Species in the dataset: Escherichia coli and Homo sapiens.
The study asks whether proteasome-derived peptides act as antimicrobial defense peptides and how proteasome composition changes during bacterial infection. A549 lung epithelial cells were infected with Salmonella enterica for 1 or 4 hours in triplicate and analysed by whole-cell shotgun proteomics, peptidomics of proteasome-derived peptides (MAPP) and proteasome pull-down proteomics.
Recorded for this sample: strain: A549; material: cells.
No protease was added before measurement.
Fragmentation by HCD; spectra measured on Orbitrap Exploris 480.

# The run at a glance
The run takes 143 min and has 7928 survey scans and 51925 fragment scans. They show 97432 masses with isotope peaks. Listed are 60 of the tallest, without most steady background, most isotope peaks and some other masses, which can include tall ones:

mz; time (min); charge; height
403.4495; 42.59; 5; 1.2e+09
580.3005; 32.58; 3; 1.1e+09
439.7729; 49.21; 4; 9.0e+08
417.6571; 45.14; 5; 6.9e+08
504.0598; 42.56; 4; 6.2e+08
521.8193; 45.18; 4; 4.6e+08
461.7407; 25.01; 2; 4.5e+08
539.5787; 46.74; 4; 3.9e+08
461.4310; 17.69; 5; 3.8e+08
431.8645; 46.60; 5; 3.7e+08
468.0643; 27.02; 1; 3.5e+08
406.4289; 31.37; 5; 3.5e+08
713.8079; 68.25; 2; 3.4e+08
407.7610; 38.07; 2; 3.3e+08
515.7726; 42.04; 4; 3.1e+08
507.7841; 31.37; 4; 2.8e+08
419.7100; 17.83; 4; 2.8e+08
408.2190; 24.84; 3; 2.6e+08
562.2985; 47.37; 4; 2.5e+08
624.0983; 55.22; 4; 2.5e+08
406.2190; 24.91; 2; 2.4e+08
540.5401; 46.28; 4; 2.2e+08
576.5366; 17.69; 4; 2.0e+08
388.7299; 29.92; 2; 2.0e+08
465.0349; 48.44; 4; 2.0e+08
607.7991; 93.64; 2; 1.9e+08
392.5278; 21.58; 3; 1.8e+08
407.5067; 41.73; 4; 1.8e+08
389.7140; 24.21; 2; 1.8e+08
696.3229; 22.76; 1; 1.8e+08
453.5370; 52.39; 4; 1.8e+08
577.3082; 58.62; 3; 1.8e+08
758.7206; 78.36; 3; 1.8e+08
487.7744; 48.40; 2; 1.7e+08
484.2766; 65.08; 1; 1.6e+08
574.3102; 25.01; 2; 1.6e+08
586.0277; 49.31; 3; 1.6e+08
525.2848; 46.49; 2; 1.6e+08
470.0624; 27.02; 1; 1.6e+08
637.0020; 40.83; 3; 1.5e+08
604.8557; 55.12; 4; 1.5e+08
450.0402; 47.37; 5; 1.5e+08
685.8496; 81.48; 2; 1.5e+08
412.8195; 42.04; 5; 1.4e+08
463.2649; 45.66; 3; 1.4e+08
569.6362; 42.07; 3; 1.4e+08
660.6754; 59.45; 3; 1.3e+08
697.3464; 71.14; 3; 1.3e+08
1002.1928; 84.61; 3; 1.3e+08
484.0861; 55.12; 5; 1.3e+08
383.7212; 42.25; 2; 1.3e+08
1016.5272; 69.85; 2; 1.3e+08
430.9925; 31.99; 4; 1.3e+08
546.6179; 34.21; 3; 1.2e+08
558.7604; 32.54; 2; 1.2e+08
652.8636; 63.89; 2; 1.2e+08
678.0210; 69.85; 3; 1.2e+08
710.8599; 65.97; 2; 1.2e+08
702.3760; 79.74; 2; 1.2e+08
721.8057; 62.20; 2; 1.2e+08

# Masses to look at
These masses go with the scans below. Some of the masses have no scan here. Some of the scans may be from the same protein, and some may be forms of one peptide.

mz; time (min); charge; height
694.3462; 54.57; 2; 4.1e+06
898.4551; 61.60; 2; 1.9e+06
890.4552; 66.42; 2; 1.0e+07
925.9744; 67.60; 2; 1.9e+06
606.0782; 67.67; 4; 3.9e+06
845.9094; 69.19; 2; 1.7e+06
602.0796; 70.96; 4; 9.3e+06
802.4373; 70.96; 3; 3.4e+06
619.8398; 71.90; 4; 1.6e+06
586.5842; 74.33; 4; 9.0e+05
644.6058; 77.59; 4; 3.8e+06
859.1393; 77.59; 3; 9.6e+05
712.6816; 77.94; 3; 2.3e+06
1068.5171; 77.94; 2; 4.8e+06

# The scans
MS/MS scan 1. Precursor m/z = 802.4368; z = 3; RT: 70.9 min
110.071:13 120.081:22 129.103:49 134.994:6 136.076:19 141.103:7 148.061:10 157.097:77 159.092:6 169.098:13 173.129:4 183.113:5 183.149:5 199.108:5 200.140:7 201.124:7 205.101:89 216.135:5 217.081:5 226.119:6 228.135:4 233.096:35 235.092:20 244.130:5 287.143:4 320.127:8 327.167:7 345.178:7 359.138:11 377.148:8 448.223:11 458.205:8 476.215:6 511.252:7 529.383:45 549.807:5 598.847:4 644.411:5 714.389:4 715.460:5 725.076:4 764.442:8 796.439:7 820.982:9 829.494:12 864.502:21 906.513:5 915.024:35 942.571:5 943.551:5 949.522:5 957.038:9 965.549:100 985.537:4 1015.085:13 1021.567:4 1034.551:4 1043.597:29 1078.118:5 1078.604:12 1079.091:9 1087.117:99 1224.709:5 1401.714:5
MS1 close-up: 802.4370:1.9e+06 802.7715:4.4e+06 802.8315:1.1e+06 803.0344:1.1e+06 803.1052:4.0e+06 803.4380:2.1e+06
Ions assigned:
immonium F 120.08
GV-CO internal 129.10
GV internal 157.10
VT-CO internal 173.13
VT-H2O internal 183.11
y_3-NH3²⁺ 200.14
VT internal 201.12
a_2 205.10
SGV-H2O internal 226.12
LN internal 228.14
b_2 233.10
SGV internal 244.13
b_3 320.13
SGVT internal 345.18
b_4-H2O 359.14
b_4 377.15
a_5 448.22
b_5-H2O 458.21
b_5 476.22
y_4 529.38
y_5 644.41
y_20³⁺ 725.08
y_13²⁺ 764.44
p-H2O³⁺ 796.44
y_14²⁺ 820.98
y_7 829.49
y_15²⁺ 864.50
y_16-NH3²⁺ 906.51
y_16²⁺ 915.02
y_8 942.57
y_17-NH3²⁺ 957.04
y_17²⁺ 965.55
y_18²⁺ 1015.09
y_19²⁺ 1043.60
y_20-H2O²⁺ 1078.12
y_20-NH3²⁺ 1078.60
y_20²⁺ 1087.12
y_11 1224.71
Best candidate: TMSGVTTSLRFPGQLNADLRKL 99%

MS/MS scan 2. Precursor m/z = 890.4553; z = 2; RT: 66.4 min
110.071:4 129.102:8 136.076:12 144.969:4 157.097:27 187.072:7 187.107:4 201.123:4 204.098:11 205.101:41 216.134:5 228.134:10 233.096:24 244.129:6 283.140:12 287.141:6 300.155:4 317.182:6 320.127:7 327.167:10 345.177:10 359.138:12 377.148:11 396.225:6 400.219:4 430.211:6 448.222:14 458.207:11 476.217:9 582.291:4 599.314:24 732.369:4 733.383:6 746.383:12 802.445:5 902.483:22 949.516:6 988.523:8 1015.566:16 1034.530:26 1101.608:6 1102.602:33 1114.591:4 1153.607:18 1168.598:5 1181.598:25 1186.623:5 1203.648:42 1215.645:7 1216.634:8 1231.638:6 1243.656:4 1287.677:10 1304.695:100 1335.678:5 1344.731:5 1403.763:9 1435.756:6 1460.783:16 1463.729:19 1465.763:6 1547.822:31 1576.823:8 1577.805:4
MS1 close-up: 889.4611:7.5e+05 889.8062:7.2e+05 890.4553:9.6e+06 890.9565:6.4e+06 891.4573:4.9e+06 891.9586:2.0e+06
Compared with scan 1, this peptide measures about 625.39 Da lighter. Shared peaks include scan 1's b_2, b_3, b_4 and b_5. Shifted by that mass: that scan's y_7 to 204.10 (y_2 here), y_8 to 317.18 (y_3 here), y_11 to 599.31 (y_6 here).
Ions assigned:
GV-CO internal 129.10
GV internal 157.10
y_2-NH3 187.07
VT internal 201.12
y_2 204.10
a_2 205.10
LN internal 228.13
b_2 233.10
SGV internal 244.13
PGQ internal 283.14
y_3-NH3 300.16
y_3 317.18
b_3 320.13
SGVT internal 345.18
b_4-H2O 359.14
b_4 377.15
PGQL internal 396.23
FPGQ internal 430.21
a_5 448.22
b_5-H2O 458.21
b_5 476.22
y_6-NH3 582.29
y_6 599.31
b_14²⁺ 732.37
y_7 746.38
y_8 902.48
y_9 1015.57
b_10 1034.53
y_10 1102.60
a_11 1153.61
b_11 1181.60
y_11-NH3 1186.62
y_11 1203.65
y_12-NH3 1287.68
y_12 1304.70
b_13 1335.68
y_13 1403.76
y_14 1460.78
b_14 1463.73
y_15 1547.82
b_15 1576.82
Best candidate: TMSGVTTSLRFPGQLNA 99%

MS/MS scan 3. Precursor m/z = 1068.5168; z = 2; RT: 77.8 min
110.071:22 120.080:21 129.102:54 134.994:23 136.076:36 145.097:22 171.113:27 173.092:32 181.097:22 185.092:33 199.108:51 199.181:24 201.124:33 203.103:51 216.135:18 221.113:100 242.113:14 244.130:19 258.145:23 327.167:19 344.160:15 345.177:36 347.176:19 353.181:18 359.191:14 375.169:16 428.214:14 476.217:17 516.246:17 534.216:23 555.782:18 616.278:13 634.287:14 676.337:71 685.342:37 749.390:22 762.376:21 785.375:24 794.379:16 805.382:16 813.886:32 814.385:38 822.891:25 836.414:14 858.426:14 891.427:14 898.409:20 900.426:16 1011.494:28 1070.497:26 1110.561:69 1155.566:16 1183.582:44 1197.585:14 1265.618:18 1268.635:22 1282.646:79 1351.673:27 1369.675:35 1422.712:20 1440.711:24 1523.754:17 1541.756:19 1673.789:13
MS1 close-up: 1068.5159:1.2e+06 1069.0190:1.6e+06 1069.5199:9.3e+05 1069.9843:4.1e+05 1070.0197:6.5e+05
Ions assigned:
immonium H 110.07
immonium Y 136.08
a_2 145.10
TP-CO internal 171.11
b_2 173.09
TP-H2O internal 181.10
TP internal 199.11
VT internal 201.12
y_2-H2O 203.10
y_2 221.11
SGV internal 244.13
VSA internal 258.15
SGVT internal 345.18
b_4-H2O 353.18
y_4-H2O 359.19
MSGV internal 375.17
b_5-H2O 516.25
PTYGD internal 534.22
b_13-H2O²⁺ 676.34
b_13²⁺ 685.34
b_15-H2O²⁺ 762.38
b_18-NH3²⁺ 900.43
b_10 1070.50
b_11 1183.58
b_12-NH3 1265.62
b_12 1282.65
b_13-H2O 1351.67
b_13 1369.68
b_14-H2O 1422.71
b_14 1440.71
b_15-H2O 1523.75
b_15 1541.76
Best candidate: ATPTYGDLNHLVSATMSGVTT 90%

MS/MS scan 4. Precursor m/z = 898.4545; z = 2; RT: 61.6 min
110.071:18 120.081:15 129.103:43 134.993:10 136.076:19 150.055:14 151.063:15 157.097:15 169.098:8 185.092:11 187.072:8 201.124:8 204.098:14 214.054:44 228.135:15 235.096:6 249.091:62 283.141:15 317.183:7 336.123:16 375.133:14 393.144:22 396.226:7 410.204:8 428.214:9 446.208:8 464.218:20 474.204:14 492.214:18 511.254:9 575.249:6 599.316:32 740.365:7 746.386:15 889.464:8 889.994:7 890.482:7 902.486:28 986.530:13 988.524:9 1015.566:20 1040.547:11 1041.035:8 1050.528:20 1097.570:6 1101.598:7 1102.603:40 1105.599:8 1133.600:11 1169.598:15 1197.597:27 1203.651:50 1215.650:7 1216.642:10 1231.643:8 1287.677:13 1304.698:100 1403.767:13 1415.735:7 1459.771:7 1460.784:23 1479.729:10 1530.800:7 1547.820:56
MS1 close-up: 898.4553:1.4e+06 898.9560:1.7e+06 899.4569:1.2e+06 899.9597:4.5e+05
Compared with scan 2, this peptide measures about 16.00 Da heavier. Shared peaks include that scan's y_8, y_9, y_10, y_11, y_12, y_13, y_14 and y_15. Shifted by that mass: scan 2's b_2 to 249.09, b_3 to 336.12, b_4 to 393.14, b_5 to 492.21, b_10 to 1050.53.
Ions assigned:
immonium F 120.08
GV-CO internal 129.10
GV internal 157.10
b_2-CH4SO 185.09
y_2-NH3 187.07
VT internal 201.12
y_2 204.10
LN internal 228.14
b_2 249.09
PGQ internal 283.14
y_3 317.18
b_3 336.12
b_4-H2O 375.13
b_4 393.14
PGQL internal 396.23
y_4-NH3 428.21
a_5 464.22
b_5-H2O 474.20
b_5 492.21
b_6-H2O 575.25
y_6 599.32
b_14²⁺ 740.37
y_7 746.39
y_8 902.49
b_10-CH4SO 986.53
y_9 1015.57
b_10 1050.53
y_10 1102.60
b_11-CH4SO 1133.60
a_11 1169.60
b_11 1197.60
y_11 1203.65
y_12-NH3 1287.68
y_12 1304.70
y_13 1403.77
b_14-CH4SO 1415.74
y_14 1460.78
b_14 1479.73
y_15-NH3 1530.80
y_15 1547.82
Best candidate: TM[Oxidation]SGVTTSLRFPGQLNA 99%

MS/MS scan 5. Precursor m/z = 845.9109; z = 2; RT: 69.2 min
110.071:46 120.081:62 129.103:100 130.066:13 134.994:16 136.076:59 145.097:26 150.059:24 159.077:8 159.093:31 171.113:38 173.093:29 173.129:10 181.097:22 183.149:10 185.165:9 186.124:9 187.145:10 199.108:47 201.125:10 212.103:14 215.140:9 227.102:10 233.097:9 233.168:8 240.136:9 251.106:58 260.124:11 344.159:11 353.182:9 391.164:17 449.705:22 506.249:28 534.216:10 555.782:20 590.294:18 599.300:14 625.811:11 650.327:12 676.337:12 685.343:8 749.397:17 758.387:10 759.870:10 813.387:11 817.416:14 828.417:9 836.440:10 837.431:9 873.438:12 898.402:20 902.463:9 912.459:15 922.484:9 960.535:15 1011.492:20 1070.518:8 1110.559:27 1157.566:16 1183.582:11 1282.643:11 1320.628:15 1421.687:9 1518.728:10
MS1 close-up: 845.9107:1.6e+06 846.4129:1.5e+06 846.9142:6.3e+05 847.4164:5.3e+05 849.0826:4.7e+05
Relative to scan 3, the neutral mass is about 445.21 Da lighter. Shared peaks include that scan's b_2, b_11, b_12 and b_13²⁺.
Ions assigned:
immonium H 110.07
immonium Y 136.08
a_2 145.10
y_1 150.06
b_2 173.09
y_2-H2O 233.10
y_2 251.11
SAT internal 260.12
b_4-H2O 353.18
y_4-H2O 391.16
b_13-H2O²⁺ 676.34
b_13²⁺ 685.34
y_7 758.39
y_14²⁺ 759.87
y_11 1157.57
b_11 1183.58
b_12 1282.64
y_12 1320.63
y_13 1421.69
y_14 1518.73
Best candidate: ATPTYGDLNHLVSATM 99%

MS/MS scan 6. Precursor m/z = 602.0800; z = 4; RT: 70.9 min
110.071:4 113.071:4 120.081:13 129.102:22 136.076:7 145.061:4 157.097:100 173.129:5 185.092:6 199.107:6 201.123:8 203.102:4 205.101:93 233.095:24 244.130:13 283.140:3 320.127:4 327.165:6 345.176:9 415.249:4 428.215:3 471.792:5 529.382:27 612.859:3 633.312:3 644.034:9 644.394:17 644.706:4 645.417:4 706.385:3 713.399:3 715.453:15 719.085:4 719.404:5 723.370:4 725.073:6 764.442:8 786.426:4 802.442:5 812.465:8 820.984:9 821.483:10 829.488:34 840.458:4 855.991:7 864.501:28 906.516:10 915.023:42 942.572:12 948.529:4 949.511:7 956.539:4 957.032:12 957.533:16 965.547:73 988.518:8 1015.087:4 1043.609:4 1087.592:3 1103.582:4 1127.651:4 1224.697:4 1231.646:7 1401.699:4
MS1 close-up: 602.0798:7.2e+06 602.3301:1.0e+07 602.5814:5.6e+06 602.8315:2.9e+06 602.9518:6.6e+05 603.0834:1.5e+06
The same neutral mass as scan 1, in a different charge state and at about the same time. The peaks in common include that scan's y_11, y_13²⁺, y_14²⁺, y_15²⁺, y_16²⁺, y_17²⁺, y_18²⁺ and y_20³⁺.
Ions assigned:
immonium F 120.08
GV-CO internal 129.10
SG internal 145.06
GV internal 157.10
VT-CO internal 173.13
TT-H2O internal 185.09
VT internal 201.12
TT internal 203.10
a_2 205.10
b_2 233.10
SGV internal 244.13
PGQ internal 283.14
b_3 320.13
SGVT internal 345.18
y_7²⁺ 415.25
y_8²⁺ 471.79
y_4 529.38
y_11²⁺ 612.86
y_17³⁺ 644.03
y_6 715.45
b_14-H2O²⁺ 723.37
y_20³⁺ 725.07
y_13²⁺ 764.44
p³⁺ 802.44
y_7-NH3 812.47
y_14²⁺ 820.98
y_14²⁺ isotope 821.48
y_7 829.49
y_15-NH3²⁺ 855.99
y_15²⁺ 864.50
y_16-NH3²⁺ 906.52
y_16²⁺ 915.02
y_8 942.57
y_17-H2O²⁺ 956.54
y_17-NH3²⁺ 957.03
y_17-NH3²⁺ isotope 957.53
y_17²⁺ 965.55
y_18²⁺ 1015.09
y_10 1127.65
y_11 1224.70
Best candidate: TMSGVTTSLRFPGQLNADLRKL 99%

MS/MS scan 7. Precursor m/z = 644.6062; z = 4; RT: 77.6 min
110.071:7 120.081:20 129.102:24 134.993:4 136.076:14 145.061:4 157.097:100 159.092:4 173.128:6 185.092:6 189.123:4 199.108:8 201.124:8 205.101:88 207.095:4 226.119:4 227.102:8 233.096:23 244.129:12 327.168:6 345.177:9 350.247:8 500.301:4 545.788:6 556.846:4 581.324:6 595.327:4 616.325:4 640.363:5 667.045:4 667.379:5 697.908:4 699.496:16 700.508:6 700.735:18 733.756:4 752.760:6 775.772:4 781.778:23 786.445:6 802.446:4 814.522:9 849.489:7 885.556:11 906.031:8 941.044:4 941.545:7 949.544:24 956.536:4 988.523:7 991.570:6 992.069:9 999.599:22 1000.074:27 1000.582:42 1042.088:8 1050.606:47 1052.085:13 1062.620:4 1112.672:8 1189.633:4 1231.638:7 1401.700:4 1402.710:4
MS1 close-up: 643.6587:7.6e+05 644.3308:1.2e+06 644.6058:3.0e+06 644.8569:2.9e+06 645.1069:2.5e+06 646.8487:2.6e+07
Against scan 6, the neutral mass is about 170.10 Da heavier. Shared peaks include that scan's b_2. Shifted by that mass, divided by the ion's charge: scan 6's y_4 to 699.50 (y_6 here), y_6 to 885.56 (y_8 here), y_7 to 999.60 (y_9 here), y_7²⁺ to 500.30 (y_9²⁺ here), y_8 to 1112.67 (y_10 here).
Ions assigned:
immonium F 120.08
GV-CO internal 129.10
SG internal 145.06
GV internal 157.10
VT-CO internal 173.13
y_2 189.12
VT internal 201.12
a_2 205.10
SGV-H2O internal 226.12
b_2 233.10
SGV internal 244.13
SGVT internal 345.18
y_6²⁺ 350.25
y_9²⁺ 500.30
y_10²⁺ 556.85
y_18³⁺ 667.05
y_18³⁺ isotope 667.38
y_13²⁺ 697.91
y_6 699.50
y_19³⁺ 700.74
y_20³⁺ 733.76
y_21³⁺ 752.76
y_22³⁺ 781.78
y_7 814.52
y_15²⁺ 849.49
y_8 885.56
y_16²⁺ 906.03
y_17-NH3²⁺ 941.04
y_17-NH3²⁺ isotope 941.55
y_17²⁺ 949.54
y_18-NH3²⁺ 991.57
y_18-NH3²⁺ isotope 992.07
y_9 999.60
y_18²⁺ 1000.07
y_18²⁺ isotope 1000.58
y_19-NH3²⁺ 1042.09
y_19²⁺ 1050.61
y_10 1112.67
Best candidate: TMSGVTTSLRFPGQLNADLRKLAV 99%

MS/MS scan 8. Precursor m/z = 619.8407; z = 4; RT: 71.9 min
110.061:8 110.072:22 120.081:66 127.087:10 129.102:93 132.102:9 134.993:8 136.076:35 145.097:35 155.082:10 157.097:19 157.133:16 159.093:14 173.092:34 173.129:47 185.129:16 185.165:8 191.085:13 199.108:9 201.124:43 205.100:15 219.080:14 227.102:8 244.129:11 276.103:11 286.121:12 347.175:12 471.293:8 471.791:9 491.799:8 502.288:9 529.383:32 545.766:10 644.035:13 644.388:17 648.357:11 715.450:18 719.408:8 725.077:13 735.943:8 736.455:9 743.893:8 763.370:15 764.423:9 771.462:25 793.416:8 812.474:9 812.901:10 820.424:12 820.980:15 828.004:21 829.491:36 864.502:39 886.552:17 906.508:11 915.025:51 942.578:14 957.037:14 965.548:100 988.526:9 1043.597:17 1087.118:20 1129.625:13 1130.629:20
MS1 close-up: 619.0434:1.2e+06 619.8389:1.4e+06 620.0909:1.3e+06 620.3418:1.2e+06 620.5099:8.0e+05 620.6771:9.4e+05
Relative to scan 6, this peptide measures about 71.04 Da heavier. Shared peaks include that scan's y_8, y_8²⁺, y_14²⁺, y_15²⁺, y_16²⁺, y_17²⁺, y_17³⁺ and y_20³⁺.
Ions assigned:
immonium F 120.08
GV-CO internal 129.10
y_1 132.10
a_2 145.10
b_2-H2O 155.08
GV internal 157.10
b_2 173.09
VT-CO internal 173.13
MS-CO internal 191.09
VT internal 201.12
MS internal 219.08
SGV internal 244.13
MSG internal 276.10
b_3-H2O 286.12
y_8²⁺ 471.79
y_4 529.38
y_17³⁺ 644.04
y_6 715.45
y_20³⁺ 725.08
y_14²⁺ 820.98
y_7 829.49
y_15²⁺ 864.50
y_16-NH3²⁺ 906.51
y_16²⁺ 915.03
y_8 942.58
y_17-NH3²⁺ 957.04
y_17²⁺ 965.55
y_19²⁺ 1043.60
y_20²⁺ 1087.12
Best candidate: ATMSGVTTSLRFPGQLNADLRKL 99%

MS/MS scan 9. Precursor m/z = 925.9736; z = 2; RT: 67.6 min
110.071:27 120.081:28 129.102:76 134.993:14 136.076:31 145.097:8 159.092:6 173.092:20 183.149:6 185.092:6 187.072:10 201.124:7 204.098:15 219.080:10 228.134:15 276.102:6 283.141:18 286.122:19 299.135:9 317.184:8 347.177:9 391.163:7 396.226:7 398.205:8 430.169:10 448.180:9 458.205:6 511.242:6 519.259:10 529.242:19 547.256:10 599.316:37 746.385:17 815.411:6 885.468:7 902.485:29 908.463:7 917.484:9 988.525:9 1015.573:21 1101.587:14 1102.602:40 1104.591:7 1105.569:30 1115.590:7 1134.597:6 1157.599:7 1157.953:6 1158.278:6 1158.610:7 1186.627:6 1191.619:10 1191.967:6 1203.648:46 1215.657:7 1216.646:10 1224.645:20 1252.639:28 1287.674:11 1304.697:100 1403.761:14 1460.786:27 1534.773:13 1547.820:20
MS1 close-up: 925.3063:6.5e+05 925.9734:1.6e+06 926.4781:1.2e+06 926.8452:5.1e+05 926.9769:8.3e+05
Relative to scan 2, this peptide measures about 71.04 Da heavier. Recurring here: that scan's y_8, y_9, y_10, y_11, y_12, y_13, y_14 and y_15. Shifted by that mass: that scan's b_3 to 391.16 (b_4 here), b_5 to 547.26 (b_6 here), b_10 to 1105.57 (b_11 here), b_11 to 1252.64 (b_12 here), b_14 to 1534.77 (b_15 here).
Ions assigned:
immonium F 120.08
a_2 145.10
b_2 173.09
y_2-NH3 187.07
VT internal 201.12
y_2 204.10
MS internal 219.08
LN internal 228.13
MSG internal 276.10
PGQ internal 283.14
b_3-H2O 286.12
y_3 317.18
b_4 391.16
PGQL internal 396.23
a_6 519.26
b_6-H2O 529.24
b_6 547.26
y_6 599.32
y_7 746.39
y_8 902.49
y_9 1015.57
y_10 1102.60
b_11 1105.57
y_11-NH3 1186.63
y_11 1203.65
a_12 1224.65
b_12 1252.64
y_12-NH3 1287.67
y_12 1304.70
y_13 1403.76
y_14 1460.79
b_15 1534.77
y_15 1547.82
Best candidate: ATMSGVTTSLRFPGQLNA 99%

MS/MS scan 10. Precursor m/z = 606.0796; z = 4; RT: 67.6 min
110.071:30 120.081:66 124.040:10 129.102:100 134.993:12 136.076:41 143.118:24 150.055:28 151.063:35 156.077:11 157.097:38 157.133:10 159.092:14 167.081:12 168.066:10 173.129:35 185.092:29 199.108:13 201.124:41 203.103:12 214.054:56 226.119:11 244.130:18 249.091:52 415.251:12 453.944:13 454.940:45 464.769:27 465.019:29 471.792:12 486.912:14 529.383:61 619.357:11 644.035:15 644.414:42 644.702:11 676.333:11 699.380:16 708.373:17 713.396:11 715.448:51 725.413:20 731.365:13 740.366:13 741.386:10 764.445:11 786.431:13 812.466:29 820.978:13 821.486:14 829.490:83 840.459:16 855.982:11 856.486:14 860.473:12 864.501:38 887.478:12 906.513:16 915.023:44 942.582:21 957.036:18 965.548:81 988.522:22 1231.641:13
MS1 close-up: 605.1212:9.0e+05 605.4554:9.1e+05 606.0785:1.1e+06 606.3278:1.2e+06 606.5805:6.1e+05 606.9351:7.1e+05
Relative to scan 6, the neutral mass is about 16.00 Da heavier. Shared peaks include scan 6's y_8, y_8²⁺, y_13²⁺, y_14²⁺, y_15²⁺, y_16²⁺, y_17²⁺ and y_17³⁺. Shifted by that mass: that scan's b_2 to 249.09.
Ions assigned:
immonium F 120.08
GV-CO internal 129.10
GV internal 157.10
VT-CO internal 173.13
b_2-CH4SO 185.09
VT internal 201.12
TT internal 203.10
SGV-H2O internal 226.12
SGV internal 244.13
b_2 249.09
y_7²⁺ 415.25
y_8²⁺ 471.79
y_4 529.38
y_17³⁺ 644.04
y_5 644.41
b_13²⁺ 676.33
y_6 715.45
b_14-H2O²⁺ 731.37
b_14²⁺ 740.37
y_13²⁺ 764.45
y_7-NH3 812.47
y_14²⁺ 820.98
y_14²⁺ isotope 821.49
y_7 829.49
y_15-NH3²⁺ 855.98
y_15-NH3²⁺ isotope 856.49
y_15²⁺ 864.50
y_16-NH3²⁺ 906.51
y_16²⁺ 915.02
y_8 942.58
y_17-NH3²⁺ 957.04
y_17²⁺ 965.55
Best candidate: TM[Oxidation]SGVTTSLRFPGQLNADLRKL 99%

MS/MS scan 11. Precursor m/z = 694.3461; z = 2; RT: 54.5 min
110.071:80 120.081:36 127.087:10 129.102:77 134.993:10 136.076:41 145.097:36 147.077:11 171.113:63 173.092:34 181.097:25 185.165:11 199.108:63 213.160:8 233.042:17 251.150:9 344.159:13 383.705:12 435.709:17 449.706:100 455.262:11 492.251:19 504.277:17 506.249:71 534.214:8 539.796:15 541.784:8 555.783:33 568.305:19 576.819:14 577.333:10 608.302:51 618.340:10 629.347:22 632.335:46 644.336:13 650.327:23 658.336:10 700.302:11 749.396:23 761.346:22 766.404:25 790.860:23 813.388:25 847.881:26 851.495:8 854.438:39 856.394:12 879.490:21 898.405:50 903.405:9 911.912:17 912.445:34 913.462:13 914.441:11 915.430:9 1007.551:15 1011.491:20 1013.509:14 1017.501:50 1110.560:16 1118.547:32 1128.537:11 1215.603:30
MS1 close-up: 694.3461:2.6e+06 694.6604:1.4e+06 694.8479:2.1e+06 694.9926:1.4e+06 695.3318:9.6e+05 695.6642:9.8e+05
Ions assigned:
immonium H 110.07
immonium Y 136.08
a_2 171.11
y_2-H2O 173.09
b_2-H2O 181.10
b_2 199.11
b_3-H2O 344.16
b_8²⁺ 449.71
b_9²⁺ 506.25
b_5 534.21
b_10²⁺ 555.78
b_7 761.35
b_8 898.41
b_9 1011.49
b_10 1110.56
Best candidate: PTYGDLNHLVSAT 85%; alternatively other 15%

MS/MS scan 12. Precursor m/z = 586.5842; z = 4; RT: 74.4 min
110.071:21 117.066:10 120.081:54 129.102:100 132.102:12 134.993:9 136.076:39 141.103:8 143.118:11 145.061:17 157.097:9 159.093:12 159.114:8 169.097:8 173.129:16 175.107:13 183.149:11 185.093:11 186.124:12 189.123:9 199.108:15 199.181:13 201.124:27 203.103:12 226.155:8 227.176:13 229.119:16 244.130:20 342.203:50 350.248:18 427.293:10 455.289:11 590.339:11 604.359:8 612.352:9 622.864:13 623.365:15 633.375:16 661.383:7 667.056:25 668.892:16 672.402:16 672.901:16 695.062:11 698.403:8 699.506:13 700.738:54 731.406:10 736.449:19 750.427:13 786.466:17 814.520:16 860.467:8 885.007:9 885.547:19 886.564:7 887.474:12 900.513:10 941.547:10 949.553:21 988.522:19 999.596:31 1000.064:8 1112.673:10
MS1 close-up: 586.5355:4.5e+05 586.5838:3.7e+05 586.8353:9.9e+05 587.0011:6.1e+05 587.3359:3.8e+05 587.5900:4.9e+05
Compared with scan 7, the neutral mass is about 232.09 Da lighter. Shared peaks include that scan's y_7, y_8, y_9, y_10, y_17²⁺, y_18²⁺, y_18³⁺ and y_19³⁺.
Ions assigned:
a_2 117.07
immonium F 120.08
b_2 145.06
y_2 189.12
b_3 244.13
y_6²⁺ 350.25
y_16³⁺ 604.36
y_11-NH3²⁺ 612.35
y_17³⁺ 633.38
y_18³⁺ 667.06
y_19³⁺ 700.74
y_7 814.52
y_8 885.55
y_17²⁺ 949.55
y_9 999.60
y_18²⁺ 1000.06
y_10 1112.67
Best candidate: SGVTTSLRFPGQLNADLRKLAV 99%

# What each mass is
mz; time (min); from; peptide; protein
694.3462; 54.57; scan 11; PTYGDLNHLVSAT; TUBB (or a close relative)
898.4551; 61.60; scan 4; TM[Oxidation]SGVTTSLRFPGQLNA; TUBB3 (or a close relative)
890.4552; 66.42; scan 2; TMSGVTTSLRFPGQLNA; TUBB3 (or a close relative)
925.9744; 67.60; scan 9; ATMSGVTTSLRFPGQLNA; TUBB3 (or a close relative)
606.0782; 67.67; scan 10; TM[Oxidation]SGVTTSLRFPGQLNADLRKL; TUBB3 (or a close relative)
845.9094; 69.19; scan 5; ATPTYGDLNHLVSATM; TUBB3
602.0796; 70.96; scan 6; TMSGVTTSLRFPGQLNADLRKL; TUBB3 (or a close relative)
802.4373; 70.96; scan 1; TMSGVTTSLRFPGQLNADLRKL; TUBB3 (or a close relative)
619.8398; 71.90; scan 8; ATMSGVTTSLRFPGQLNADLRKL; TUBB3 (or a close relative)
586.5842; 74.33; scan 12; SGVTTSLRFPGQLNADLRKLAV; TUBB3 (or a close relative)
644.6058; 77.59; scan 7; TMSGVTTSLRFPGQLNADLRKLAV; TUBB3 (or a close relative)
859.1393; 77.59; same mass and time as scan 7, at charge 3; TMSGVTTSLRFPGQLNADLRKLAV; TUBB3 (or a close relative)
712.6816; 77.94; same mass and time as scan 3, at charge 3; ATPTYGDLNHLVSATMSGVTT; TUBB3
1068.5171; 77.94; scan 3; ATPTYGDLNHLVSATMSGVTT; TUBB3

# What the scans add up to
- Scans 1, 2, 3, 4, 5, 6, 7, 8, 9, 10 and 12: 8 peptides of Tubulin beta-3 chain (TUBB3, Q13509). These scans cover residues 218-255 of its 450 residues. 6 of the peptides could also come from a close relative.